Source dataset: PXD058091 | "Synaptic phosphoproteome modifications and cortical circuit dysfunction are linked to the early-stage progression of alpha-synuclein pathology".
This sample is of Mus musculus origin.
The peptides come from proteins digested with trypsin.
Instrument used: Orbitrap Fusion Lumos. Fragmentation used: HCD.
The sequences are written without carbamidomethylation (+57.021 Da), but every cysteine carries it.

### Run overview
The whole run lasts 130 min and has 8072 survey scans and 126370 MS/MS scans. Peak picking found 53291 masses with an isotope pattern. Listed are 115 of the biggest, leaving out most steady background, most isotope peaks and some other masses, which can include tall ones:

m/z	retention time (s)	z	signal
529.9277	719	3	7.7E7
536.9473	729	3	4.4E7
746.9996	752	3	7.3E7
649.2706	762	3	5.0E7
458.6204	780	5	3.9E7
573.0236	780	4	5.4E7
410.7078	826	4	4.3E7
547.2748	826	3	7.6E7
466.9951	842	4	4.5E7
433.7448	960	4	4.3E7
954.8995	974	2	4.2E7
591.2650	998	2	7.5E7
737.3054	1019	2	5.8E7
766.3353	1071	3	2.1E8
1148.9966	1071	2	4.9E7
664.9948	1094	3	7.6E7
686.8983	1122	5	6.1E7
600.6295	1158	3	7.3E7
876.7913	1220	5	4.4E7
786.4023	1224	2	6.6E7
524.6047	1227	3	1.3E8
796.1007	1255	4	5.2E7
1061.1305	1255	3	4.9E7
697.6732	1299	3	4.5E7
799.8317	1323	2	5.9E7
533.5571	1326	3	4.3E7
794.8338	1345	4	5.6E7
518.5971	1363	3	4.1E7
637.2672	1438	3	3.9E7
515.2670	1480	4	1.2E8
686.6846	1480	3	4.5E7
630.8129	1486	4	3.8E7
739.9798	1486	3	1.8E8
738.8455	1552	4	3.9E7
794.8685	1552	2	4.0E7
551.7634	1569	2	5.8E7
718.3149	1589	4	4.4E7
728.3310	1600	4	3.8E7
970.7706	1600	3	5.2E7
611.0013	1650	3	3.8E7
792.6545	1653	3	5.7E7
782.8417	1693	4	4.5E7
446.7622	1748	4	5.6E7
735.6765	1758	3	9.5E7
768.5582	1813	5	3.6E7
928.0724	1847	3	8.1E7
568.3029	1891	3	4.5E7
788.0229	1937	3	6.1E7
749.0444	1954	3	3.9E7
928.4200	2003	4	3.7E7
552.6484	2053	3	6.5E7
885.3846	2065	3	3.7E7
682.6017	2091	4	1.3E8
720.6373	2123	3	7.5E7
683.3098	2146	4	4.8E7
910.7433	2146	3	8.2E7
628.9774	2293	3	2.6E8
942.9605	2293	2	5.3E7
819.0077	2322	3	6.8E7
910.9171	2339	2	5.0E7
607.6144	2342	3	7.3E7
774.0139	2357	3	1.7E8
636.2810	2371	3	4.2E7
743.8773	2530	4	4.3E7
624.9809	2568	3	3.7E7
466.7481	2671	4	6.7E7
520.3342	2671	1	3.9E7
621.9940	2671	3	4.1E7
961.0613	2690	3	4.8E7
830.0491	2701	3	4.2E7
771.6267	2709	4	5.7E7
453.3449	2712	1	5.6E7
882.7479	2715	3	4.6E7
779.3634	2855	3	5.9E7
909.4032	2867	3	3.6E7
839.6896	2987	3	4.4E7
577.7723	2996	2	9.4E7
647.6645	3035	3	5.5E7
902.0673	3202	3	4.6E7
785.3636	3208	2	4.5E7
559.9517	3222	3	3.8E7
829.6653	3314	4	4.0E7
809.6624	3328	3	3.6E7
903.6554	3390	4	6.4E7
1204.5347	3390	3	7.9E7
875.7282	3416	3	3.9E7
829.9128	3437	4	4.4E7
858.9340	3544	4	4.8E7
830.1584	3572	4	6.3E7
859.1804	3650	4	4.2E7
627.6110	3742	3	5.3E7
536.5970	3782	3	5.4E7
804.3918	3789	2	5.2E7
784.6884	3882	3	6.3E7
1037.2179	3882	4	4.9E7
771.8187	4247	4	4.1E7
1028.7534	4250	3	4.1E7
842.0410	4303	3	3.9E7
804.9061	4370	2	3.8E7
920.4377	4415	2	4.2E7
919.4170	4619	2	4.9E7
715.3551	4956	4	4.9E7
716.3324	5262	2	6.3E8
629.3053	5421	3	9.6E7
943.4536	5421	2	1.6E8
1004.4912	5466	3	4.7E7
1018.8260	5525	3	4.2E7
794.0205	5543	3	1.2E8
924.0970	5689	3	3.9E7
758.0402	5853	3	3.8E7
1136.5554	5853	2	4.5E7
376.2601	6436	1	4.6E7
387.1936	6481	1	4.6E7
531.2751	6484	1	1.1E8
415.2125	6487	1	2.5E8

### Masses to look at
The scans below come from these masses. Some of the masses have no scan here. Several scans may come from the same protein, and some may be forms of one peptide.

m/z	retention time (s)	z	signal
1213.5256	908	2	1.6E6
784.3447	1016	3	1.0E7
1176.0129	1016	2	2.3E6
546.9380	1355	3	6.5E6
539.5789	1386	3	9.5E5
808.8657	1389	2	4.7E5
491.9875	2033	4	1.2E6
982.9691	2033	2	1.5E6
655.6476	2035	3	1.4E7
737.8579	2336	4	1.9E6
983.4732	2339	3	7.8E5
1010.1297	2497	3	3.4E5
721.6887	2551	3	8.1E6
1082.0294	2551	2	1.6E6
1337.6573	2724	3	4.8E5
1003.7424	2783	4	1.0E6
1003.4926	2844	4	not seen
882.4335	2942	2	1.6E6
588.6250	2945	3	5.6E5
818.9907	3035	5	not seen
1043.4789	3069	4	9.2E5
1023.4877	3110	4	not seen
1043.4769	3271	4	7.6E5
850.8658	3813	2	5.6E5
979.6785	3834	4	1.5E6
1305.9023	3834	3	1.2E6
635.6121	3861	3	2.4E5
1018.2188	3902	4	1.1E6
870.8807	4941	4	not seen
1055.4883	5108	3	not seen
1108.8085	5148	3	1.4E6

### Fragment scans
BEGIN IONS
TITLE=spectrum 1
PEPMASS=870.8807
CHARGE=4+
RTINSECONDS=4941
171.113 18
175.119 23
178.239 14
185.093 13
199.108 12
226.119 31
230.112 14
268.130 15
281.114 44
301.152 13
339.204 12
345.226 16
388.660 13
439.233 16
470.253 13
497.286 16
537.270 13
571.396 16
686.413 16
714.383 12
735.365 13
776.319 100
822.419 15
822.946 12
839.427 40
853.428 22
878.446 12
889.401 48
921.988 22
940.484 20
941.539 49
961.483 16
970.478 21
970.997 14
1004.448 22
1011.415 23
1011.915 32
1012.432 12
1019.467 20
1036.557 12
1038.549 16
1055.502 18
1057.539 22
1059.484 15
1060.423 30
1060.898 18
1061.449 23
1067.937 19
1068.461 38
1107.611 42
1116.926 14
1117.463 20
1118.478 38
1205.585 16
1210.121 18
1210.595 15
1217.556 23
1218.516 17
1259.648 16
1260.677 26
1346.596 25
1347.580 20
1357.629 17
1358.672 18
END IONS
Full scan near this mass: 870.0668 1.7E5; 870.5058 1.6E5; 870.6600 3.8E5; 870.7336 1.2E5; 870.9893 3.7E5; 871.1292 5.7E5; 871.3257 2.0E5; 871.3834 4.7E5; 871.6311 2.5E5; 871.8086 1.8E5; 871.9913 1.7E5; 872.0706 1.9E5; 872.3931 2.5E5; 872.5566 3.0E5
Putative IDs: {"RDTSSNDINGGVEPT(ph)PSTVST(ph)PS(ph)PSADLLGLR": "unlikely, 20%", "RDTSSNDINGGVEPTPSTVS(ph)T(ph)PS(ph)PSADLLGLR": "unlikely, 10%", "RDTSSNDINGGVEPTPS(ph)TVST(ph)PS(ph)PSADLLGLR": "unlikely, 10%", "RDTSSNDINGGVEPT(ph)PSTVS(ph)TPS(ph)PSADLLGLR": "unlikely, 10%", "anything else": "possible, 50%"}
Too few site-determining ions to place the modification firmly.
Source protein: AP-2 complex subunit alpha-1 (Ap2a1, P17426), if the peptide is right
Fragment matches (top candidate): 175.12 y1, 345.23 y3, 571.40 y5, 686.41 y6, 941.54 y9, 1205.59 y11, 1068.46 y19^2, 776.32 b7, 388.66 b7^2, 889.40 b8, 1004.45 b19^2, 1107.61 y11-98, 1011.42 y18-17^2, 1019.47 y19-98^2, 1011.92 y18-17^2 iso1

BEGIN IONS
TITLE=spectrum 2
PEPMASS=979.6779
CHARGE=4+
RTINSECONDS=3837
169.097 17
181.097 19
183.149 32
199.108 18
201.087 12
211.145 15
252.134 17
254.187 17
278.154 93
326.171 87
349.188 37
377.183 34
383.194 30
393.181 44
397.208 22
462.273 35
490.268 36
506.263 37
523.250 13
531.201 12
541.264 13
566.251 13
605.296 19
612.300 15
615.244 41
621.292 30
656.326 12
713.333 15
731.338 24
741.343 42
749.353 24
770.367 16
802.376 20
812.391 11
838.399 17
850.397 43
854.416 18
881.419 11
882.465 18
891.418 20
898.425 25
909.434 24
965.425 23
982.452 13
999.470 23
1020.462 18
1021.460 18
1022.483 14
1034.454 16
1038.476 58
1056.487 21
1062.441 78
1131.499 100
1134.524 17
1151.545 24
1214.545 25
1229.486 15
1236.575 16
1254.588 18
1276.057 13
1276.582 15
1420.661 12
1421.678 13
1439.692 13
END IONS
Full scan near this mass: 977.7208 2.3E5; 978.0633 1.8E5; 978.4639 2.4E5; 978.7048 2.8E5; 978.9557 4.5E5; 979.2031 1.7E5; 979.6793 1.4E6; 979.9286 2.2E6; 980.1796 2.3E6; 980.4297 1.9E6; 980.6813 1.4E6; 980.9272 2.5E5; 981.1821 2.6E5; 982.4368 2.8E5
Putative IDs: {"EPAPLN(deam)GS(ph)AAELPATKEENQTGPTTTPS(ph)DTQDLDMK": "probable, 90%"}
Source protein: Paralemmin-1 (Palm, Q9Z0P4)
Fragment matches: 278.15 y2, 393.18 y3, 506.26 y4, 621.29 y5, 749.35 y6, 850.40 y7, 965.43 y8, 1229.49 y10, 615.24 y10^2, 731.34 y6-18, 1034.45 y9-98, 1131.50 y10-98, 566.25 y10-98^2, 377.18 b4-18, 490.27 b5-18, 605.30 b6-18, 891.42 b10-98, 1020.46 b11-98, 199.11 a2, 326.17 internal-PLN(deam), 383.19 internal-PLN(deam)G, 397.21 internal-APLN(deam), 656.33 internal-PATKEE, 1021.46 b11-98 iso1

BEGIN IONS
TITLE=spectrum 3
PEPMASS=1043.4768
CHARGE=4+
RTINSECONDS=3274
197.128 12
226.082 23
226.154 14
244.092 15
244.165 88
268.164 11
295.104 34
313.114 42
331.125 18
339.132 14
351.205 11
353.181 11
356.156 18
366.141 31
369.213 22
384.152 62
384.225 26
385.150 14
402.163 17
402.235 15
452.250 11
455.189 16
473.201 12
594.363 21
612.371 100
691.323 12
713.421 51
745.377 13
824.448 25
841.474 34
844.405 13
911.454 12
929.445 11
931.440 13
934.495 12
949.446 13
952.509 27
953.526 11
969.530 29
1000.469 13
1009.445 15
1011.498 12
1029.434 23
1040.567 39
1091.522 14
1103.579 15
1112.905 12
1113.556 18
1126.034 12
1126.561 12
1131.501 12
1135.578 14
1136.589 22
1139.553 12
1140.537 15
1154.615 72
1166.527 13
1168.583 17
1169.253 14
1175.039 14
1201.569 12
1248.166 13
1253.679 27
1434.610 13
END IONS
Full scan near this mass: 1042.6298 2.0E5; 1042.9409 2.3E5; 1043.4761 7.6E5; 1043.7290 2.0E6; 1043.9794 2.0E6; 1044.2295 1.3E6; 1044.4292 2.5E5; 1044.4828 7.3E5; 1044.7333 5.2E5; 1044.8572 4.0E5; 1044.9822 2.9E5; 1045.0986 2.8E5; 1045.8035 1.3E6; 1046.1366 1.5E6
Putative IDs: {"ENSAAPS(ph)PGRPQSAS(ph)PAKEEQKS(ph)ETLVNAQQTPLGTPK": "unlikely, 35%", "ENSAAPS(ph)PGRPQSAS(ph)PAKEEQKSET(ph)LVNAQQTPLGTPK": "unlikely, 15%", "ENSAAPS(ph)PGRPQS(ph)AS(ph)PAKEEQKSETLVNAQQTPLGTPK": "unlikely, 10%", "ENSAAPS(ph)PGRPQS(ph)ASPAKEEQKS(ph)ETLVNAQQTPLGTPK": "unlikely, 10%", "anything else": "unlikely, 30%"}
Too few site-determining ions to place the modification firmly.
Source protein: Paralemmin-1 (Palm, Q9Z0P4), if the peptide is right
Fragment matches (top candidate): 244.17 y2, 402.24 y4, 612.37 y6, 713.42 y7, 841.47 y8, 969.53 y9, 1040.57 y10, 1154.62 y11, 1253.68 y12, 1139.55 y20^2, 244.09 b2, 331.13 b3, 402.16 b4, 473.20 b5, 226.15 y2-18, 384.23 y4-18, 594.36 y6-18, 824.45 y8-17, 952.51 y9-17, 1136.59 y11-18, 226.08 b2-18, 313.11 b3-18, 384.15 b4-18, 455.19 b5-18, 949.45 b10-98, 268.16 internal-PLG, 369.21 internal-TPLG

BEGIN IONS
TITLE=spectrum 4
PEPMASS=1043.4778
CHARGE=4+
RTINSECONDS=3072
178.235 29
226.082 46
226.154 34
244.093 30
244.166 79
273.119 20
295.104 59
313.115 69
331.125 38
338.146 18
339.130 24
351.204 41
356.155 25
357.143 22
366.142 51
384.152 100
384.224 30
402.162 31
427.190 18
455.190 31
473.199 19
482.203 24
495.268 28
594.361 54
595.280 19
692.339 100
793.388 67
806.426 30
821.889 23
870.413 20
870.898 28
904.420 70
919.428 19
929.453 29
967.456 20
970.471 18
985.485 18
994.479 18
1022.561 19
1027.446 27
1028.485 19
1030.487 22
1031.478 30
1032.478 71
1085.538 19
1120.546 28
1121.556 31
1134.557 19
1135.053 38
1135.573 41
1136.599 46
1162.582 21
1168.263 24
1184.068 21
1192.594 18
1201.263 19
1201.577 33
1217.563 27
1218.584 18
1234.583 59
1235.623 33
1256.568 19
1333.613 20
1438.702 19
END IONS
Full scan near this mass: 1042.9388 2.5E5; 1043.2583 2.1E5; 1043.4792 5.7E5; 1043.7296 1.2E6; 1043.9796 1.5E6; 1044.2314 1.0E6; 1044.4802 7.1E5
Putative IDs: {"ENSAAPSPGRPQS(ph)AS(ph)PAKEEQKSETLVNAQQTPLGT(ph)PK": "possible, 40%", "ENSAAPSPGRPQSAS(ph)PAKEEQKS(ph)ETLVNAQQTPLGT(ph)PK": "unlikely, 15%", "ENSAAPS(ph)PGRPQSAS(ph)PAKEEQKSETLVNAQQTPLGT(ph)PK": "unlikely, 10%", "ENSAAPSPGRPQSAS(ph)PAKEEQKSET(ph)LVNAQQTPLGT(ph)PK": "unlikely, 10%", "anything else": "unlikely, 25%"}
Too few site-determining ions to place the modification firmly.
Source protein: Paralemmin-1 (Palm, Q9Z0P4), if the peptide is right
Fragment matches (top candidate): 244.17 y2, 482.20 y4, 595.28 y5, 692.34 y6, 793.39 y7, 1120.55 y10, 1234.58 y11, 244.09 b2, 331.13 b3, 402.16 b4, 473.20 b5, 967.46 b10, 226.15 y2-18, 384.22 y4-98, 594.36 y6-98, 904.42 y8-17, 1032.48 y9-17, 1022.56 y10-98, 1136.60 y11-98, 1217.56 y11-17, 226.08 b2-18, 313.12 b3-18, 384.15 b4-18, 455.19 b5-18, 1027.45 b20-98^2, 273.12 internal-NSA, 495.27 internal-PSPGR, 1121.56 y10 iso1

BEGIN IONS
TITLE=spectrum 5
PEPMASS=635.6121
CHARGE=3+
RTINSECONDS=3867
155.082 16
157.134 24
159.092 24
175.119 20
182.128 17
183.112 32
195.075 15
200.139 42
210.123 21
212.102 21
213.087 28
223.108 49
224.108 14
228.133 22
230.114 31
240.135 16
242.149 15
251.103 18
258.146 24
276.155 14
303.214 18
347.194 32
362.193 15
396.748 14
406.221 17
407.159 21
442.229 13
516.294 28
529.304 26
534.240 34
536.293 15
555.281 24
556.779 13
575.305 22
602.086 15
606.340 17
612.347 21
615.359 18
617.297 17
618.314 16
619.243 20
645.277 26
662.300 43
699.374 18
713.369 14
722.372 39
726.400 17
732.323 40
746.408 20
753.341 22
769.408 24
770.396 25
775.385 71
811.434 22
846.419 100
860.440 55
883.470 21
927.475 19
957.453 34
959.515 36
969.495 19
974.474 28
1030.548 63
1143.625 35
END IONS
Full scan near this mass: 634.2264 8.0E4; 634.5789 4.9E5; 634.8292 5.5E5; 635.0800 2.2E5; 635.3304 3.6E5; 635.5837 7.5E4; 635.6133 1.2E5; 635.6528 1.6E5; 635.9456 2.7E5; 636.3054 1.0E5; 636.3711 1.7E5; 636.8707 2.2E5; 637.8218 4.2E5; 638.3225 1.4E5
Putative IDs: {"SYSS(ph)PDITQALQEEEK": "likely, 75%", "SYS(ph)SPDITQALQEEEK": "unlikely, 20%"}
Too few site-determining ions to place the modification firmly.
Source protein: Ubiquitin carboxyl-terminal hydrolase 8 (Usp8, Q80U87)
Fragment matches (top candidate): 276.16 y2, 534.24 y4, 662.30 y5, 775.39 y6, 846.42 y7, 974.47 y8, 251.10 b2, 258.15 y2-18, 645.28 y5-17, 957.45 y8-17, 407.16 b4-98, 732.32 b7-98, 223.11 a2, 442.23 internal-ALQE, 555.28 internal-PDITQ
Another precursor seems to contribute: KLAVNMVPFPR (2+, m/z 636.37): 175.12 y1, 516.29 y4, 615.36 y5, 860.44 y7, 959.52 y8, 1030.55 y9

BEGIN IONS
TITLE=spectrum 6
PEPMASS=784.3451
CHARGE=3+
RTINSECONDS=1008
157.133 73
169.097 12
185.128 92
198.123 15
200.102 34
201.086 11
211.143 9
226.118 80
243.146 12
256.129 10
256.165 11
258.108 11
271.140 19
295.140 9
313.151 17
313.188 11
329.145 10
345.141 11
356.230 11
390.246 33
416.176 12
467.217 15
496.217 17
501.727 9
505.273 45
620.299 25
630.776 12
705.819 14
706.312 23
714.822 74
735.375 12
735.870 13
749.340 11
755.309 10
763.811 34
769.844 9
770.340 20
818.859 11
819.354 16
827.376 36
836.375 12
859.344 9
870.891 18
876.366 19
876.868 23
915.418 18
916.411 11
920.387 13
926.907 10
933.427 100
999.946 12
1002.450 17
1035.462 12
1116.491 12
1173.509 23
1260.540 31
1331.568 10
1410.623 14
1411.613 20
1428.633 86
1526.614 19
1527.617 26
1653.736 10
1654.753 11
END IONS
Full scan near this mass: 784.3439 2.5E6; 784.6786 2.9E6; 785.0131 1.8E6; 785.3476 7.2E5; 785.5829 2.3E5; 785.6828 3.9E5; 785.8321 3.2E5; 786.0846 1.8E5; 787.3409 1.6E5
Putative IDs: {"LAAGAESPQPASGNS(ph)PSEDDRSK": "confident, 99%"}
Source protein: Protein kinase C epsilon type (Prkce, P16054)
Fragment matches: 390.25 y3, 505.27 y4, 620.30 y5, 749.34 y6, 836.38 y7, 933.43 y8, 467.22 y8^2, 1526.61 y14, 763.81 y14^2, 876.37 y16^2, 185.13 b2, 256.17 b3, 313.19 b4, 819.35 y7-17, 915.42 y8-18, 1002.45 y9-98, 501.73 y9-98^2, 1116.49 y10-98, 1173.51 y11-98, 1260.54 y12-98, 630.78 y12-98^2, 1428.63 y14-98, 714.82 y14-98^2, 1653.74 y16-98, 827.38 y16-98^2, 870.89 y17-98^2, 157.13 a2, 169.10 internal-PA, 198.12 internal-PQ-28, 200.10 internal-AAG, 201.09 internal-AE, 226.12 internal-PQ, 256.13 internal-PAS, 258.11 internal-GAE, 271.14 internal-AAGA, 295.14 internal-SPQ-18, 313.15 internal-SPQ, 329.15 internal-AGAE, 345.14 internal-GAES, 876.87 y16^2 iso1, 1527.62 y14 iso1, 1654.75 y16-98 iso1

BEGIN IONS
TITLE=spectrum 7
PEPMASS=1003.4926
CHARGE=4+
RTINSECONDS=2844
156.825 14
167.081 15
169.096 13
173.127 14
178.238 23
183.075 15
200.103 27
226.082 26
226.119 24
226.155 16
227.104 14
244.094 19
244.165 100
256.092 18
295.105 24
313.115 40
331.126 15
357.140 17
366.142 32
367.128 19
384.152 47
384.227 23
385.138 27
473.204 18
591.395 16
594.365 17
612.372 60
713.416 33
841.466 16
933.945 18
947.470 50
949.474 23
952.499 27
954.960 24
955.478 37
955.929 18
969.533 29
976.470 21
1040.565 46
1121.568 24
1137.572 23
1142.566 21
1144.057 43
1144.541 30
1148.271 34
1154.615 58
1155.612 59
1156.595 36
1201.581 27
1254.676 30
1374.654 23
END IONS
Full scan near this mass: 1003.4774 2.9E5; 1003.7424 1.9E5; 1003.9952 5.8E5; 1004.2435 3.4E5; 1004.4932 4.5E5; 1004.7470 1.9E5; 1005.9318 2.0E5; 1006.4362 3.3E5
Putative IDs: {"ENSAAPS(ph)PGRPQSASPAKEEQKSETLVNAQQTPLGTPK": "possible, 40%", "ENSAAPSPGRPQSAS(ph)PAKEEQKSETLVNAQQTPLGTPK": "unlikely, 30%", "ENSAAPSPGRPQS(ph)ASPAKEEQKSETLVNAQQTPLGTPK": "unlikely, 10%", "anything else": "unlikely, 20%"}
Too few site-determining ions to place the modification firmly.
Source protein: Paralemmin-1 (Palm, Q9Z0P4), if the peptide is right
Fragment matches (top candidate): 244.17 y2, 612.37 y6, 713.42 y7, 841.47 y8, 969.53 y9, 1040.57 y10, 1154.62 y11, 244.09 b2, 331.13 b3, 473.20 b5, 226.16 y2-18, 384.23 y4-18, 594.37 y6-18, 952.50 y9-17, 1137.57 y11-17, 226.08 b2-18, 313.12 b3-18, 384.15 b4-18, 385.14 b4-17, 169.10 internal-AP, 200.10 internal-AQ, 226.12 internal-PQ, 1155.61 y11 iso1

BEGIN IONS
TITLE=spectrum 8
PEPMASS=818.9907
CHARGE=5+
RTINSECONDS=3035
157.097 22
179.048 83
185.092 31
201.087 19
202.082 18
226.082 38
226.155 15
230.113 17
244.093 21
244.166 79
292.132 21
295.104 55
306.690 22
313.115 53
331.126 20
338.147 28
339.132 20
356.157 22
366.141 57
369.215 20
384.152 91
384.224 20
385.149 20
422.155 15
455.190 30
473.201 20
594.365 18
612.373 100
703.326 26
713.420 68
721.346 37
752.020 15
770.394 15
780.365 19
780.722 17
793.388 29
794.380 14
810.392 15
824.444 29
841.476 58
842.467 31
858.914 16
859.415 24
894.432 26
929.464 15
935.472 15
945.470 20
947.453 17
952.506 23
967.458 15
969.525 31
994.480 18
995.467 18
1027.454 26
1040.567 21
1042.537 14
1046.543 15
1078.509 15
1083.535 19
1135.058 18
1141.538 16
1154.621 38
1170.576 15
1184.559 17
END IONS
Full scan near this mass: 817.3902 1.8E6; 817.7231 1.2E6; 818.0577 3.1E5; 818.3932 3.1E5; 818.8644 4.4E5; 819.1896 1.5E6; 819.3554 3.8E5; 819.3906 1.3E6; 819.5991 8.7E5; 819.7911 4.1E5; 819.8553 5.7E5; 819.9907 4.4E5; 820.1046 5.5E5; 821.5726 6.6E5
Putative IDs: {"ENSAAPSPGRPQS(ph)AS(ph)PAKEEQKSETLVNAQQTPLGTPK": "unlikely, 35%", "ENSAAPS(ph)PGRPQSAS(ph)PAKEEQKSETLVNAQQTPLGTPK": "unlikely, 15%", "ENSAAPSPGRPQSAS(ph)PAKEEQKS(ph)ETLVNAQQTPLGTPK": "unlikely, 10%", "ENSAAPSPGRPQSAS(ph)PAKEEQKSET(ph)LVNAQQTPLGTPK": "unlikely, 10%", "anything else": "unlikely, 30%"}
Too few site-determining ions to place the modification firmly.
Source protein: Paralemmin-1 (Palm, Q9Z0P4), if the peptide is right
Fragment matches (top candidate): 244.17 y2, 612.37 y6, 306.69 y6^2, 713.42 y7, 841.48 y8, 969.53 y9, 1040.57 y10, 1154.62 y11, 244.09 b2, 331.13 b3, 473.20 b5, 967.46 b10, 226.16 y2-18, 384.22 y4-18, 594.37 y6-18, 824.44 y8-17, 952.51 y9-17, 226.08 b2-18, 313.12 b3-18, 384.15 b4-18, 455.19 b5-18, 1027.45 b20-98^2, 157.10 internal-PS-28, 185.09 internal-PS, 202.08 internal-NS, 230.11 internal-QT, 369.22 internal-TPLG

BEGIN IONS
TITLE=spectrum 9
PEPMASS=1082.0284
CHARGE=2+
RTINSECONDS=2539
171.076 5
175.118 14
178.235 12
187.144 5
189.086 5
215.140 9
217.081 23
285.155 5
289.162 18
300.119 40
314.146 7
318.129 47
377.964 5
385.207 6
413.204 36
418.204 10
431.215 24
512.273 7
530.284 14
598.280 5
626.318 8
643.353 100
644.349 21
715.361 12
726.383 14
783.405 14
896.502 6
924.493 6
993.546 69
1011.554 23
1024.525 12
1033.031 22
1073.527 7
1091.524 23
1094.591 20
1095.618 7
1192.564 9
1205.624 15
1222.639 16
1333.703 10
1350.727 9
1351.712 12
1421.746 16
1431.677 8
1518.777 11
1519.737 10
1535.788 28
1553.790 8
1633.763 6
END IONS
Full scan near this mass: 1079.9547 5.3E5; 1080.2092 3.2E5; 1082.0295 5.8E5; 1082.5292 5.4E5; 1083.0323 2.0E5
Putative IDs: {"SETLVNAQQTPLGT(ph)PKENR": "confident, 99%"}
Source protein: Paralemmin-1 (Palm, Q9Z0P4)
Fragment matches: 175.12 y1, 289.16 y2, 418.20 y3, 643.35 y5, 1091.52 y9, 1192.56 y10, 1519.74 y13, 1633.76 y14, 217.08 b2, 318.13 b3, 431.22 b4, 530.28 b5, 715.36 b7, 726.38 y6-98, 783.41 y7-98, 896.50 y8-98, 993.55 y9-98, 1094.59 y10-98, 1222.64 y11-98, 1350.73 y12-98, 1431.68 y12-17, 1421.75 y13-98, 1535.79 y14-98, 300.12 b3-18, 413.20 b4-18, 512.27 b5-18, 626.32 b6-18, 189.09 a2, 1033.03 prec-98^2, 1073.53 prec-17^2, 187.14 internal-TL-28, 215.14 internal-TL, 285.16 internal-VNA, 314.15 internal-NAQ

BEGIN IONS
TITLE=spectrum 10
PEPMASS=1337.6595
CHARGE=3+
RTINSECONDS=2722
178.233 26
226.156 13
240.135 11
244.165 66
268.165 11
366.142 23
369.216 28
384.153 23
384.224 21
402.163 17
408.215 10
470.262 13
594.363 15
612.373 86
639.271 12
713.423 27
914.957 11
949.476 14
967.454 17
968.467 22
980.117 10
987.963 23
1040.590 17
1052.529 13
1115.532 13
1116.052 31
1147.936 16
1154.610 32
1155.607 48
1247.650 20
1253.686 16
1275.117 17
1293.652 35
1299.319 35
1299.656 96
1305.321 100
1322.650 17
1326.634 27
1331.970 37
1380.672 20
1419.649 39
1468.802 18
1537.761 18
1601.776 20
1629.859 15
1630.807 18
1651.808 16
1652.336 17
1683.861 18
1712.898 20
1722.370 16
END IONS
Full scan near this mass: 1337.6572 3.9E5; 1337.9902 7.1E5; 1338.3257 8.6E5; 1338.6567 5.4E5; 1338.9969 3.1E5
Putative IDs: {"ENSAAPSPGRPQSAS(ph)PAKEEQKSETLVNAQQTPLGTPK": "possible, 55%", "ENSAAPS(ph)PGRPQSASPAKEEQKSETLVNAQQTPLGTPK": "unlikely, 20%", "ENSAAPSPGRPQS(ph)ASPAKEEQKSETLVNAQQTPLGTPK": "unlikely, 15%", "anything else": "unlikely, 10%"}
Too few site-determining ions to place the modification firmly.
Source protein: Paralemmin-1 (Palm, Q9Z0P4)
Fragment matches (top candidate): 244.17 y2, 612.37 y6, 713.42 y7, 1040.59 y10, 1154.61 y11, 1253.69 y12, 1683.86 y16, 1247.65 y23^2, 402.16 b4, 967.45 b10, 226.16 y2-18, 384.22 y4-18, 594.36 y6-18, 1322.65 y24-17^2, 384.15 b4-18, 639.27 b7-18, 1419.65 b15-98, 1115.53 b22-98^2, 1331.97 prec-17^3, 240.14 internal-AAP, 268.17 internal-PLG, 369.22 internal-TPLG

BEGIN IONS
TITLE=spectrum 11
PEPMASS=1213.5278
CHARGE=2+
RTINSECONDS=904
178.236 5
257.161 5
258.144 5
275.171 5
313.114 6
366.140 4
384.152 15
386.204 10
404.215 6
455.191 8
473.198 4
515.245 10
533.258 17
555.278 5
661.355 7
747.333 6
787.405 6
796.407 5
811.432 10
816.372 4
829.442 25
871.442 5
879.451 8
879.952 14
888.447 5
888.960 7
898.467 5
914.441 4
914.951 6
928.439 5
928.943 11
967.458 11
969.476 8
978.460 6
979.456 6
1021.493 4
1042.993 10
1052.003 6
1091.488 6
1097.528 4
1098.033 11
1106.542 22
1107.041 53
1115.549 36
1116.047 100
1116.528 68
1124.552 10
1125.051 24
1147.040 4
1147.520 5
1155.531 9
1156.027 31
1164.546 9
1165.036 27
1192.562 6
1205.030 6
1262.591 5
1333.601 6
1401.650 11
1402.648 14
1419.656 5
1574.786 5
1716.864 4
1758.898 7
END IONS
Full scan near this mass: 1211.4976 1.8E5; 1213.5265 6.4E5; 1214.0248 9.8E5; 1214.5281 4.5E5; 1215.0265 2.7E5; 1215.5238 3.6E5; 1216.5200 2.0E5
Putative IDs: {"ENSAAPSPGRPQS(ph)AS(ph)PAKEEQK": "likely, 80%", "ENSAAPS(ph)PGRPQSAS(ph)PAKEEQK": "unlikely, 15%"}
Too few site-determining ions to place the modification firmly.
Source protein: Paralemmin-1 (Palm, Q9Z0P4)
Fragment matches (top candidate): 275.17 y2, 404.22 y3, 533.26 y4, 661.36 y5, 829.44 y7, 473.20 b5, 967.46 b10, 1192.56 b12, 257.16 y2-18, 258.14 y2-17, 386.20 y3-18, 515.25 y4-18, 811.43 y7-18, 898.47 y8-98, 928.44 y17-98^2, 1042.99 y20-98^2, 313.11 b3-18, 384.15 b4-18, 455.19 b5-18, 1091.49 b21-98^2, 1164.55 prec-98^2, 555.28 internal-PAKEE, 928.94 y17-98^2 iso1

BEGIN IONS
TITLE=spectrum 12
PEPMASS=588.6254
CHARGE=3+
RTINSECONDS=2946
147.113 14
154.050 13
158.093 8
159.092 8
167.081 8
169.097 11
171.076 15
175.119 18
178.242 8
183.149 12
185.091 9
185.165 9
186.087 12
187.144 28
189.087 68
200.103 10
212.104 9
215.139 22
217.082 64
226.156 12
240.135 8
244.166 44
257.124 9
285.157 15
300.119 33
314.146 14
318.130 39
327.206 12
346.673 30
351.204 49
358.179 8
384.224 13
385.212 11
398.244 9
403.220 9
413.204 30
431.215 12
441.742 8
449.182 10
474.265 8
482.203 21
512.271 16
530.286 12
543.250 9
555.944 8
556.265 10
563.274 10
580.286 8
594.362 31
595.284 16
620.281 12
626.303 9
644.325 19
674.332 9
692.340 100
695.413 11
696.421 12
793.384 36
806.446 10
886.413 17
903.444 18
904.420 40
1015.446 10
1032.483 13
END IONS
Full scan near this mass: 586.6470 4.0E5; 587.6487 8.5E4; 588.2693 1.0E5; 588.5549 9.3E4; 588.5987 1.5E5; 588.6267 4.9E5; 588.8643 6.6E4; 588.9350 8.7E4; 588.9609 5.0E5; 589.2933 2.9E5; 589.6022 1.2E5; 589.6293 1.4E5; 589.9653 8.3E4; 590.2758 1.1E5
Against scan 9, this peptide measures about 399.19 Da lighter. Shared peaks include that scan's b2, b3, b4 and b5. Shifted by that mass: scan 9's y5 to 244.17 (y2 here), y9 to 692.34 (y6 here), y10 to 793.38 (y7 here).
Putative IDs: {"SETLVNAQQTPLGT(ph)PK": "confident, 99%"}
Source protein: Paralemmin-1 (Palm, Q9Z0P4)
Fragment matches: 147.11 y1, 244.17 y2, 482.20 y4, 595.28 y5, 692.34 y6, 346.67 y6^2, 793.38 y7, 217.08 b2, 318.13 b3, 431.22 b4, 530.29 b5, 644.33 b6, 226.16 y2-18, 327.21 y3-98, 384.22 y4-98, 594.36 y6-98, 674.33 y6-18, 695.41 y7-98, 903.44 y8-18, 904.42 y8-17, 1032.48 y9-17, 300.12 b3-18, 413.20 b4-18, 512.27 b5-18, 189.09 a2, 403.22 a4, 158.09 internal-NA-28, 186.09 internal-NA, 187.14 internal-TL-28, 200.10 internal-AQ, 215.14 internal-TL, 257.12 internal-QQ, 285.16 internal-VNA, 314.15 internal-NAQ, 449.18 internal-PLGT(ph)

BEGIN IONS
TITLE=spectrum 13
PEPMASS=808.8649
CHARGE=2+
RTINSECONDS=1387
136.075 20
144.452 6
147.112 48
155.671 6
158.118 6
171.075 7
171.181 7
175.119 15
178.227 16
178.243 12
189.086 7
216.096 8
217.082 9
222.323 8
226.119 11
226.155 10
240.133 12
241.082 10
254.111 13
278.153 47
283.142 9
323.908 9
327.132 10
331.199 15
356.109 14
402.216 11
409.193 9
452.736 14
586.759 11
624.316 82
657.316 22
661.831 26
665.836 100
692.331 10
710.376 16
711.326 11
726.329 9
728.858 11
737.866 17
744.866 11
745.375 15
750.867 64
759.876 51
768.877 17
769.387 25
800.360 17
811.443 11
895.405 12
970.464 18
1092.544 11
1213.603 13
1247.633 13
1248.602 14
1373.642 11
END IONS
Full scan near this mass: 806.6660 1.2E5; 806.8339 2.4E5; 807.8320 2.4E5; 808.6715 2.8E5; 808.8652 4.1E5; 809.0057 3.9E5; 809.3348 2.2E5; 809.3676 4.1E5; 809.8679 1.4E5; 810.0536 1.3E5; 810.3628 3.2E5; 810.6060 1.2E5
Putative IDs: {"TST(ph)PVRSPGGSTMMK": "confident, 98%"}
Source protein: Paralemmin-1 (Palm, Q9Z0P4)
Fragment matches: 147.11 y1, 278.15 y2, 409.19 y3, 711.33 y7, 895.41 y9, 1247.63 y12, 624.32 y12^2, 189.09 b2, 665.84 y13-98^2, 171.08 b2-18, 759.88 prec-98^2, 800.36 prec-17^2

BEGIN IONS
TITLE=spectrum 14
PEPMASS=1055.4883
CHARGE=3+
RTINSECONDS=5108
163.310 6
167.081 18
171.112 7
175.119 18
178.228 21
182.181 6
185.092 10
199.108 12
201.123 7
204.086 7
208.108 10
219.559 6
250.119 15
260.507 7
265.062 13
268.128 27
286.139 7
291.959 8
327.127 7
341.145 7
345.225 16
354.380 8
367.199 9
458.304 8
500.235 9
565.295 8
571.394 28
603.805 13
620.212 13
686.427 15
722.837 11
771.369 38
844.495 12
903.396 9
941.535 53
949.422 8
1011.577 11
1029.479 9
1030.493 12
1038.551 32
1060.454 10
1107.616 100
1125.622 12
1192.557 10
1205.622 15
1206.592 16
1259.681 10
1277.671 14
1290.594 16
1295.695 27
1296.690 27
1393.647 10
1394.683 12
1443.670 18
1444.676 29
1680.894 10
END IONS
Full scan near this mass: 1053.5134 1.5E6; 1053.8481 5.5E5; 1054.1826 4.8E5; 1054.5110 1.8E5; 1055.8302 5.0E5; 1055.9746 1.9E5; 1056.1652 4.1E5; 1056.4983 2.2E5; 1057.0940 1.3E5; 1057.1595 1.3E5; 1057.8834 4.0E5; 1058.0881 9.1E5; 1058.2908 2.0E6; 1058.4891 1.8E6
Putative IDs: {"DTSSNDINGGVEPTPSTVST(ph)PSPSADLLGLR": "possible, 40%", "DTSSNDINGGVEPTPSTVSTPS(ph)PSADLLGLR": "unlikely, 30%", "DTSSNDINGGVEPTPSTVS(ph)TPSPSADLLGLR": "unlikely, 20%"}
Too few site-determining ions to place the modification firmly.
Source protein: AP-2 complex subunit alpha-1 (Ap2a1, P17426)
Fragment matches (top candidate): 175.12 y1, 345.23 y3, 458.30 y4, 571.39 y5, 686.43 y6, 844.50 y8, 941.54 y9, 1125.62 y11, 1393.65 y13, 620.21 b6, 1060.45 b11, 1107.62 y11-18, 1295.70 y13-98, 268.13 internal-GVE-18, 286.14 internal-GVE, 1296.69 y13-98 iso1

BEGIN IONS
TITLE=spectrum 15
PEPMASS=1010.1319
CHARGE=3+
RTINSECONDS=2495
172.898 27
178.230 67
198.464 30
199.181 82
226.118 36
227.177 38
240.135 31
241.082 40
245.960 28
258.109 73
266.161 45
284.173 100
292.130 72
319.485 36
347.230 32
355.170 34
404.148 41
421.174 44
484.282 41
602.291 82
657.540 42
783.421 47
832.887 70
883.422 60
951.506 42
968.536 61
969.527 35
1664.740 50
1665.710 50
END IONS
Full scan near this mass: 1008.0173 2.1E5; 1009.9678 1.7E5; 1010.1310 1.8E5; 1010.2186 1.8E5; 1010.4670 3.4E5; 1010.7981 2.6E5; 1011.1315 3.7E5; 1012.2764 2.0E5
Putative IDs: {"ILQEYQVQYTPQGDS(ph)DDGKGNQTVHK": "likely, 80%", "ILQEYQVQYT(ph)PQGDSDDGKGNQTVHK": "unlikely, 10%"}
Too few site-determining ions to place the modification firmly.
Source protein: Glutaminase kidney isoform, mitochondrial (Gls, D3Z7P3)
Fragment matches (top candidate): 284.17 y2, 783.42 y7, 968.54 y9, 1665.71 y15, 227.18 b2, 484.28 b4, 951.51 y9-17, 832.89 y16-98^2, 883.42 y17-98^2, 199.18 a2, 258.11 internal-QE, 292.13 internal-YQ, 421.17 internal-QEY

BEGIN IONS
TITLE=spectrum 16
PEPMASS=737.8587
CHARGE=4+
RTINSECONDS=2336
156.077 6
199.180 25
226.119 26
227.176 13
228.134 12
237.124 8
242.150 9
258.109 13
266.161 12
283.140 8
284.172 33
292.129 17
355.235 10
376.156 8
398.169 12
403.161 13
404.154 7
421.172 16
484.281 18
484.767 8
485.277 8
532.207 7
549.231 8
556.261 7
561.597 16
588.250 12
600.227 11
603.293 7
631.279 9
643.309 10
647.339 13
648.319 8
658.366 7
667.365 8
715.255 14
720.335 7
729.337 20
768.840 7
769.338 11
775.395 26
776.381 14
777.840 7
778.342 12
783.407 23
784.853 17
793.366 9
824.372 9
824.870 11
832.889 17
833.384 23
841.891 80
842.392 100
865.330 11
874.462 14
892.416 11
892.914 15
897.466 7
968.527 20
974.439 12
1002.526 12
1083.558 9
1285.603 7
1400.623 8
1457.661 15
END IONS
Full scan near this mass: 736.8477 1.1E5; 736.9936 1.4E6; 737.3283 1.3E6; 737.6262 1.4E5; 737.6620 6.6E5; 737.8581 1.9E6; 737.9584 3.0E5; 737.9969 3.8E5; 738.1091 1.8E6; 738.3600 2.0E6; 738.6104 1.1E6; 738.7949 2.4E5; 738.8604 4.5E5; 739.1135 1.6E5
Putative IDs: {"ILQEYQVQYTPQGDSDDGKGNQTVHK": "confident, 99%"}
Source protein: Glutaminase kidney isoform, mitochondrial (Gls, D3Z7P3)
Fragment matches: 284.17 y2, 783.41 y7, 968.53 y9, 484.77 y9^2, 1083.56 y10, 1285.60 y12, 643.31 y12^2, 1400.62 y13, 1457.66 y14, 729.34 y14^2, 793.37 y15^2, 841.89 y16^2, 561.60 y16^3, 892.42 y17^2, 227.18 b2, 355.24 b3, 484.28 b4, 647.34 b5, 775.40 b6, 874.46 b7, 1002.53 b8, 266.16 y2-18, 720.34 y14-18^2, 784.85 y15-17^2, 832.89 y16-18^2, 833.38 y16-17^2, 199.18 a2, 226.12 internal-PQ, 228.13 internal-QV, 242.15 internal-LQ, 258.11 internal-QE, 283.14 internal-PQG, 292.13 internal-YQ, 398.17 internal-PQGD, 403.16 internal-QEY-18, 421.17 internal-QEY, 549.23 internal-QEYQ, 600.23 internal-PQGDSD, 842.39 y16^2 iso1, 892.91 y17^2 iso1

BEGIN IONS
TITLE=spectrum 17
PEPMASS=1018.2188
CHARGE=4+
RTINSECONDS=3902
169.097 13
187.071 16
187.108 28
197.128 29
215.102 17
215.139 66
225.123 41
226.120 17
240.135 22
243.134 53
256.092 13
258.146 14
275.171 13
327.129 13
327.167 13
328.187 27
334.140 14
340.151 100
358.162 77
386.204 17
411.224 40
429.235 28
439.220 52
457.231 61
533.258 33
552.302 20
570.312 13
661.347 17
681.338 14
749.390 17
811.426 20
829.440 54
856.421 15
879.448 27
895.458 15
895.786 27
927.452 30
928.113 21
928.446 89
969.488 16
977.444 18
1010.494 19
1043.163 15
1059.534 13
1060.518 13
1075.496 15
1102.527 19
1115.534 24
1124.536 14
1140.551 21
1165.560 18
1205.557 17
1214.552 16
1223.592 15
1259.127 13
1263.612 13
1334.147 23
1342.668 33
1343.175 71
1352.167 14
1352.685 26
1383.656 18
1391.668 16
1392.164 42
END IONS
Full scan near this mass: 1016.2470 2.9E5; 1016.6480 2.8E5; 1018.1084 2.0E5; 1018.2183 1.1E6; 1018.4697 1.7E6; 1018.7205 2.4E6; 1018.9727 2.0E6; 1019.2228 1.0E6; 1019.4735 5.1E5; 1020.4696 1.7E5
Putative IDs: {"EIDVLEFGESAPAASKENSAAPS(ph)PGRPQSAS(ph)PAKEEQK": "likely, 65%", "EIDVLEFGESAPAASKENSAAPSPGRPQS(ph)AS(ph)PAKEEQK": "unlikely, 15%", "EIDVLEFGESAPAASKENSAAPS(ph)PGRPQS(ph)ASPAKEEQK": "unlikely, 5%", "anything else": "unlikely, 15%"}
Too few site-determining ions to place the modification firmly.
Source protein: Paralemmin-1 (Palm, Q9Z0P4)
Fragment matches (top candidate): 275.17 y2, 533.26 y4, 661.35 y5, 829.44 y7, 977.44 y17^2, 1075.50 y31^3, 243.13 b2, 358.16 b3, 457.23 b4, 570.31 b5, 258.15 y2-17, 386.20 y3-18, 811.43 y7-18, 969.49 y9-98, 928.45 y17-98^2, 1391.67 y27-98^2, 225.12 b2-18, 340.15 b3-18, 439.22 b4-18, 552.30 b5-18, 681.34 b6-18, 215.14 a2, 429.24 a4, 169.10 internal-AP, 187.07 internal-GE, 187.11 internal-DV-28, 215.10 internal-DV, 226.12 internal-PQ, 240.14 internal-APA, 327.17 internal-SAPA, 328.19 internal-IDV, 334.14 internal-EFG, 1392.16 y27-98^2 iso1

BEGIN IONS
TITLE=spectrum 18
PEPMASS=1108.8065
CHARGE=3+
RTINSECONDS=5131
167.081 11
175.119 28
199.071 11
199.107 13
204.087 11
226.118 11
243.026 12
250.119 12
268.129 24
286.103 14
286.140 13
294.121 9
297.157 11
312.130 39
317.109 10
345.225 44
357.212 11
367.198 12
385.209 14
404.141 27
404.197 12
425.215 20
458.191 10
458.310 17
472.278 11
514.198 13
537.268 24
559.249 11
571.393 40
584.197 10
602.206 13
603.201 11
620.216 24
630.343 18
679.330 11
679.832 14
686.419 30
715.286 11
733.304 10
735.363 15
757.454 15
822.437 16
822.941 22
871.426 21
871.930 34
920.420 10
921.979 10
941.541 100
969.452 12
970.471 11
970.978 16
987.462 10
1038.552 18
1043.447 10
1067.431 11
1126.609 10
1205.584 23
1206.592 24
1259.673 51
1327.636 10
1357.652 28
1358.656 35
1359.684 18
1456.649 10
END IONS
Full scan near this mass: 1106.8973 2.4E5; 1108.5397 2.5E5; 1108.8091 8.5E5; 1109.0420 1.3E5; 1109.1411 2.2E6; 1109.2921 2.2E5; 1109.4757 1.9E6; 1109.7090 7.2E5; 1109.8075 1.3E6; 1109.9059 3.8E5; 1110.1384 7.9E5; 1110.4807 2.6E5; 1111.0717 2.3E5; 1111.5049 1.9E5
Putative IDs: {"DTSSNDINGGVEPTPSTVS(ph)T(ph)PS(ph)PSADLLGLR": "unlikely, 35%", "DTSSNDINGGVEPTPST(ph)VST(ph)PS(ph)PSADLLGLR": "unlikely, 15%", "DTSSNDINGGVEPTPS(ph)TVST(ph)PS(ph)PSADLLGLR": "unlikely, 10%", "DTSSNDINGGVEPTPS(ph)TVS(ph)TPS(ph)PSADLLGLR": "unlikely, 5%", "anything else": "unlikely, 35%"}
Too few site-determining ions to place the modification firmly.
Source protein: AP-2 complex subunit alpha-1 (Ap2a1, P17426), if the peptide is right
Fragment matches (top candidate): 175.12 y1, 345.23 y3, 458.31 y4, 571.39 y5, 686.42 y6, 757.45 y7, 941.54 y9, 1205.58 y11, 620.22 b6, 733.30 b7, 920.42 y17-98^2, 199.07 b2-18, 286.10 b3-18, 602.21 b6-18, 715.29 b7-18, 268.13 internal-GVE-18, 286.14 internal-GVE, 317.11 internal-SND, 385.21 internal-PSTV, 404.14 internal-SSND, 1206.59 y11 iso1

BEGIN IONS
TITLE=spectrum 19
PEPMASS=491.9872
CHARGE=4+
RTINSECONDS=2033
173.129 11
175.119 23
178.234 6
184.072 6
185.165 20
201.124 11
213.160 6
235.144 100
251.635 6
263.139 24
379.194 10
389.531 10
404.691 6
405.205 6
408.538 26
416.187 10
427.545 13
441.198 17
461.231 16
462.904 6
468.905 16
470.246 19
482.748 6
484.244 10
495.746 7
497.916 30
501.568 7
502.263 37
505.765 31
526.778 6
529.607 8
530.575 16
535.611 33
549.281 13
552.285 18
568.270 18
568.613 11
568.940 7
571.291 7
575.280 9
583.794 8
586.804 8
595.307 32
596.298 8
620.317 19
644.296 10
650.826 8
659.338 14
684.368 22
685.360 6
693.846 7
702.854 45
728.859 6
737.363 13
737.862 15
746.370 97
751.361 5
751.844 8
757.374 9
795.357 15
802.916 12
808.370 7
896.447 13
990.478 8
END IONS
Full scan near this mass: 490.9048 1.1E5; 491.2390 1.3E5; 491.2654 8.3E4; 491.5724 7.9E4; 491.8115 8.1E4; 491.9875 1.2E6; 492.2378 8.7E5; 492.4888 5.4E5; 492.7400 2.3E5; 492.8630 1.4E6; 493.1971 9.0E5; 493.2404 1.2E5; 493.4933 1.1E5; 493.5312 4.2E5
Putative IDs: {"YVLSSQHRPDIS(ph)PTER": "confident, 99%"}
Source protein: Afadin (Afdn, Q9QZQ1)
Fragment matches: 175.12 y1, 405.21 y3, 502.26 y4, 251.64 y4^2, 644.30 y10^2, 751.84 y12^2, 501.57 y12^3, 795.36 y13^2, 530.58 y13^3, 568.27 y14^3, 263.14 b2, 684.37 y6-98, 896.45 y8-98, 526.78 y9-98^2, 595.31 y10-98^2, 659.34 y11-98^2, 702.85 y12-98^2, 746.37 y13-98^2, 802.92 y14-98^2, 235.14 a2, 173.13 internal-LS-28, 185.17 internal-VL-28, 201.12 internal-LS, 213.16 internal-VL

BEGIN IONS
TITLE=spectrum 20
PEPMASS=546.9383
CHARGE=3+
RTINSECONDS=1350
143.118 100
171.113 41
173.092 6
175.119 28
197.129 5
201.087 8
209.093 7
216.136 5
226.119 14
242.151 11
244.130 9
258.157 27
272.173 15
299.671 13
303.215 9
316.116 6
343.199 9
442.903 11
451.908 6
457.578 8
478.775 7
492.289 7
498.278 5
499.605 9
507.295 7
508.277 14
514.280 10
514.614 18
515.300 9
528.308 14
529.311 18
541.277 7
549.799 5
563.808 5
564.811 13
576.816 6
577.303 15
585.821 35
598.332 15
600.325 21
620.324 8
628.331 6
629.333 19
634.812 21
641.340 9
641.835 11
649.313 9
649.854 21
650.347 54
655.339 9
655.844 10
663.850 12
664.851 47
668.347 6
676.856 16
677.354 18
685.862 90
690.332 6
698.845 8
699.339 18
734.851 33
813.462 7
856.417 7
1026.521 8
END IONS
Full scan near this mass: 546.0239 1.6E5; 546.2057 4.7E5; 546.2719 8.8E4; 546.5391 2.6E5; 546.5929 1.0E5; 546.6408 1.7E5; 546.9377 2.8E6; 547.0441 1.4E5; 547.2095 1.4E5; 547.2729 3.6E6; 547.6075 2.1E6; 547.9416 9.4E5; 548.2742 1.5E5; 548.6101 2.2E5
Putative IDs: {"GLAEDVTRTT(ph)PSRR": "likely, 70%", "GLAEDVT(ph)RTTPSRR": "unlikely, 15%", "GLAEDVTRT(ph)TPSRR": "unlikely, 15%"}
Too few site-determining ions to place the modification firmly.
Source protein: Paralemmin-1 (Palm, Q9Z0P4)
Fragment matches (top candidate): 175.12 y1, 258.16 y4^2, 577.30 y9^2, 634.81 y10^2, 699.34 y11^2, 734.85 y12^2, 171.11 b2, 242.15 b3, 498.28 y4-17, 478.78 y8-98^2, 528.31 y9-98^2, 585.82 y10-98^2, 650.35 y11-98^2, 690.33 y11-18^2, 685.86 y12-98^2, 1026.52 b10-98, 143.12 a2, 514.28 prec-98^3, 173.09 internal-AE-28, 201.09 internal-AE, 316.12 internal-AED, 514.61 prec-98^3 iso1

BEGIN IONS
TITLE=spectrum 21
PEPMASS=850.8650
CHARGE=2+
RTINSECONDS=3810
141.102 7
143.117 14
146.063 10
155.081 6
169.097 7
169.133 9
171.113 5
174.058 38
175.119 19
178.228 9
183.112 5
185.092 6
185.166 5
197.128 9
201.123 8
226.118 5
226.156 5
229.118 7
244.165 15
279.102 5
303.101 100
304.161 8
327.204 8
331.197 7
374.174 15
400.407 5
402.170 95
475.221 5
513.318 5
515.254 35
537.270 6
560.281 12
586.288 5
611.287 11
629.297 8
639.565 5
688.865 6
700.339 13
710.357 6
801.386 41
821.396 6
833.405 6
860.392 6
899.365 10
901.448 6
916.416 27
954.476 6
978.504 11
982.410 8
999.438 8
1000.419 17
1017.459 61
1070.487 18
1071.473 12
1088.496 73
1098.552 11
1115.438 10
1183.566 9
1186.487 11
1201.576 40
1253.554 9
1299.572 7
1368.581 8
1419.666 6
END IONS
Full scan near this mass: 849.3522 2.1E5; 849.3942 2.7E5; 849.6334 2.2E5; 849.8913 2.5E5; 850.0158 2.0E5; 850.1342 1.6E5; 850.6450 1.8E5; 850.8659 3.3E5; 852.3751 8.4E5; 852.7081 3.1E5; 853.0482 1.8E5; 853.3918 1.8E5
Putative IDs: {"(ac)-MEVLATDTAS(ph)QQER": "confident, 98%"}
Source protein: Paralemmin-1 (Palm, Q9Z0P4)
Fragment matches: 175.12 y1, 304.16 y2, 560.28 y4, 899.37 y7, 1115.44 y9, 1186.49 y10, 1299.57 y11, 174.06 b1, 303.10 b2, 402.17 b3, 515.25 b4, 586.29 b5, 629.30 y5-98, 700.34 y6-98, 801.39 y7-98, 916.42 y8-98, 1017.46 y9-98, 1088.50 y10-98, 1201.58 y11-98, 146.06 a1, 374.17 a3, 201.12 internal-EV-28, 229.12 internal-EV

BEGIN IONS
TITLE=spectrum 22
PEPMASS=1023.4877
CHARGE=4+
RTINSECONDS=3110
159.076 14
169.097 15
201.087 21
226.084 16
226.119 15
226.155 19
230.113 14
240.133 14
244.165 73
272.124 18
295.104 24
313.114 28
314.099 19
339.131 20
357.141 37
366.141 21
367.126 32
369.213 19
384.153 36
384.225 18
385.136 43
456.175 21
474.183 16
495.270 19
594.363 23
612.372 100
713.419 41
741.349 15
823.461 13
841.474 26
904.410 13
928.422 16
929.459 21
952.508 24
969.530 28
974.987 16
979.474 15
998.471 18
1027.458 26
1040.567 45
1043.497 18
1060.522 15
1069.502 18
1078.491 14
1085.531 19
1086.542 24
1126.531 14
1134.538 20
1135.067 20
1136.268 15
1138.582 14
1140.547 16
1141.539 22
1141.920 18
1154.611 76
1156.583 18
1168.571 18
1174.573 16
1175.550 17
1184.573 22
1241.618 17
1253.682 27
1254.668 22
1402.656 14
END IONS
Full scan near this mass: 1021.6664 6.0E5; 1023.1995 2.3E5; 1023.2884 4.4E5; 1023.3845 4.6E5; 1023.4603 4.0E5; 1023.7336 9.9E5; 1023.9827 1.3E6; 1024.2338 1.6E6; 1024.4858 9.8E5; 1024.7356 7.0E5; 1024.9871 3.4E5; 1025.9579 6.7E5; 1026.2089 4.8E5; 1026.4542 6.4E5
Putative IDs: {"ENSAAPS(ph)PGRPQSAS(ph)PAKEEQKSETLVNAQQTPLGTPK": "possible, 55%", "ENSAAPS(ph)PGRPQS(ph)ASPAKEEQKSETLVNAQQTPLGTPK": "unlikely, 10%", "ENSAAPSPGRPQS(ph)AS(ph)PAKEEQKSETLVNAQQTPLGTPK": "unlikely, 10%", "ENSAAPS(ph)PGRPQSASPAKEEQKS(ph)ETLVNAQQTPLGTPK": "unlikely, 5%", "anything else": "unlikely, 20%"}
Too few site-determining ions to place the modification firmly.
Source protein: Paralemmin-1 (Palm, Q9Z0P4), if the peptide is right
Fragment matches (top candidate): 244.17 y2, 612.37 y6, 713.42 y7, 841.47 y8, 969.53 y9, 1040.57 y10, 1154.61 y11, 1253.68 y12, 1086.54 y30^3, 1174.57 y32^3, 226.16 y2-18, 384.23 y4-18, 594.36 y6-18, 823.46 y8-18, 952.51 y9-17, 226.08 b2-18, 313.11 b3-18, 314.10 b3-17, 384.15 b4-18, 385.14 b4-17, 456.18 b5-17, 1027.46 b20-98^2, 159.08 internal-SA, 169.10 internal-AP, 226.12 internal-PQ, 230.11 internal-QT, 240.13 internal-AAP, 369.21 internal-TPLG

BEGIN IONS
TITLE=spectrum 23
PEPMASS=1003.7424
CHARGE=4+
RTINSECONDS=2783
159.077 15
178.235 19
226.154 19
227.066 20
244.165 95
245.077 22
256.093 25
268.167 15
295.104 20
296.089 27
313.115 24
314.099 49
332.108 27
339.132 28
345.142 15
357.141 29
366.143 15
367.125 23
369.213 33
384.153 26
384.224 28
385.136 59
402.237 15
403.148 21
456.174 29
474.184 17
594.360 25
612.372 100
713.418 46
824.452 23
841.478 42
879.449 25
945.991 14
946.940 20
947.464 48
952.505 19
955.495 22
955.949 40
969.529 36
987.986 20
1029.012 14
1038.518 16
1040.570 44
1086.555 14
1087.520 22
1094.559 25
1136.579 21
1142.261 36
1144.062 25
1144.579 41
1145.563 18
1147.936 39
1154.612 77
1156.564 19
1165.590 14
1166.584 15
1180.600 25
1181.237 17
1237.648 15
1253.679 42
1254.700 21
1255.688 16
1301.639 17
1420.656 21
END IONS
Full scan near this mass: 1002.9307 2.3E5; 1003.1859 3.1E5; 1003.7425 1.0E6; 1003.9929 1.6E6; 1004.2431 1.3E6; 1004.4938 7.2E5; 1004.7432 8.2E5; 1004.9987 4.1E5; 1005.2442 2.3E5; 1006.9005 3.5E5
Putative IDs: {"EN(deam)S(ph)AAPSPGRPQSASPAKEEQKSETLVNAQQTPLGTPK": "likely, 65%", "ENSAAPS(ph)PGRPQSASPAKEEQKSETLVNAQQTPLGTPK picked at isotope +1": "unlikely, 15%", "ENSAAPSPGRPQSAS(ph)PAKEEQKSETLVNAQQTPLGTPK picked at isotope +1": "unlikely, 5%", "anything else": "unlikely, 15%"}
Source protein: Paralemmin-1 (Palm, Q9Z0P4)
Fragment matches (top candidate): 244.17 y2, 402.24 y4, 612.37 y6, 713.42 y7, 841.48 y8, 969.53 y9, 1040.57 y10, 1154.61 y11, 1253.68 y12, 245.08 b2, 226.15 y2-18, 384.22 y4-18, 594.36 y6-18, 824.45 y8-17, 952.51 y9-17, 227.07 b2-18, 314.10 b3-98, 385.14 b4-98, 456.17 b5-98, 1420.66 b15-98, 159.08 internal-SA, 268.17 internal-PLG, 369.21 internal-TPLG

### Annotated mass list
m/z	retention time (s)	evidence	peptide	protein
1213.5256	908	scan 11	ENSAAPSPGRPQS(ph)AS(ph)PAKEEQK (site uncertain)	Palm
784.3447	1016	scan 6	LAAGAESPQPASGNS(ph)PSEDDRSK	Prkce
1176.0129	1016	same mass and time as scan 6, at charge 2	LAAGAESPQPASGNS(ph)PSEDDRSK	Prkce
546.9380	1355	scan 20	GLAEDVTRTT(ph)PSRR (site uncertain)	Palm
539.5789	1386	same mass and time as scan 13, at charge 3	TST(ph)PVRSPGGSTMMK	Palm
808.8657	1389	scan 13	TST(ph)PVRSPGGSTMMK	Palm
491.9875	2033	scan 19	YVLSSQHRPDIS(ph)PTER	Afdn
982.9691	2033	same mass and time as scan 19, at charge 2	YVLSSQHRPDIS(ph)PTER	Afdn
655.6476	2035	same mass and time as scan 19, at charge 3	YVLSSQHRPDIS(ph)PTER	Afdn
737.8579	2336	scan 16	ILQEYQVQYTPQGDSDDGKGNQTVHK	Gls
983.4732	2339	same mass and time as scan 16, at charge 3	ILQEYQVQYTPQGDSDDGKGNQTVHK	Gls
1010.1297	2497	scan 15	ILQEYQVQYTPQGDS(ph)DDGKGNQTVHK (site uncertain)	Gls
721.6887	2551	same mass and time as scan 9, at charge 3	SETLVNAQQTPLGT(ph)PKENR	Palm
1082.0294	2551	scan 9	SETLVNAQQTPLGT(ph)PKENR	Palm
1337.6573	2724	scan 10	ENSAAPSPGRPQSAS(ph)PAKEEQKSETLVNAQQTPLGTPK (site uncertain)	Palm
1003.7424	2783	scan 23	EN(deam)S(ph)AAPSPGRPQSASPAKEEQKSETLVNAQQTPLGTPK (modification uncertain)	Palm
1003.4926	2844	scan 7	ENSAAPS(ph)PGRPQSASPAKEEQKSETLVNAQQTPLGTPK (only a guess)	Palm, if the peptide is right
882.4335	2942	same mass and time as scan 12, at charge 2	SETLVNAQQTPLGT(ph)PK	Palm
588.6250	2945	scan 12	SETLVNAQQTPLGT(ph)PK	Palm
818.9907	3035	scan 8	ENSAAPSPGRPQS(ph)AS(ph)PAKEEQKSETLVNAQQTPLGTPK (only a guess)	Palm, if the peptide is right
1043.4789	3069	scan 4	ENSAAPSPGRPQS(ph)AS(ph)PAKEEQKSETLVNAQQTPLGT(ph)PK (only a guess)	Palm, if the peptide is right
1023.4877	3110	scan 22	ENSAAPS(ph)PGRPQSAS(ph)PAKEEQKSETLVNAQQTPLGTPK (uncertain)	Palm, if the peptide is right
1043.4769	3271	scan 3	ENSAAPS(ph)PGRPQSAS(ph)PAKEEQKS(ph)ETLVNAQQTPLGTPK (only a guess)	Palm, if the peptide is right
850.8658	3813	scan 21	(ac)-MEVLATDTAS(ph)QQER	Palm
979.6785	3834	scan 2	EPAPLN(deam)GS(ph)AAELPATKEENQTGPTTTPS(ph)DTQDLDMK	Palm
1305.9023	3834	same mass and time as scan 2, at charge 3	EPAPLN(deam)GS(ph)AAELPATKEENQTGPTTTPS(ph)DTQDLDMK	Palm
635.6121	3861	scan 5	SYSS(ph)PDITQALQEEEK (site uncertain)	Usp8
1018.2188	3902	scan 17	EIDVLEFGESAPAASKENSAAPS(ph)PGRPQSAS(ph)PAKEEQK (site uncertain)	Palm
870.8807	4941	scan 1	RDTSSNDINGGVEPT(ph)PSTVST(ph)PS(ph)PSADLLGLR (only a guess)	Ap2a1, if the peptide is right
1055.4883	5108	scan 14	DTSSNDINGGVEPTPSTVST(ph)PSPSADLLGLR (site uncertain)	Ap2a1
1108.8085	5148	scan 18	DTSSNDINGGVEPTPSTVS(ph)T(ph)PS(ph)PSADLLGLR (only a guess)	Ap2a1, if the peptide is right

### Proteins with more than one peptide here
- Scans 2, 9, 10, 11, 12, 13, 17, 20, 21 and 23: 9 peptides of Paralemmin-1 (Palm, Q9Z0P4). These scans cover residues 1-14, 94-165, 257-270 and 338-373 of its 383 residues. Scans 3, 4, 7, 8 and 22 may belong here too.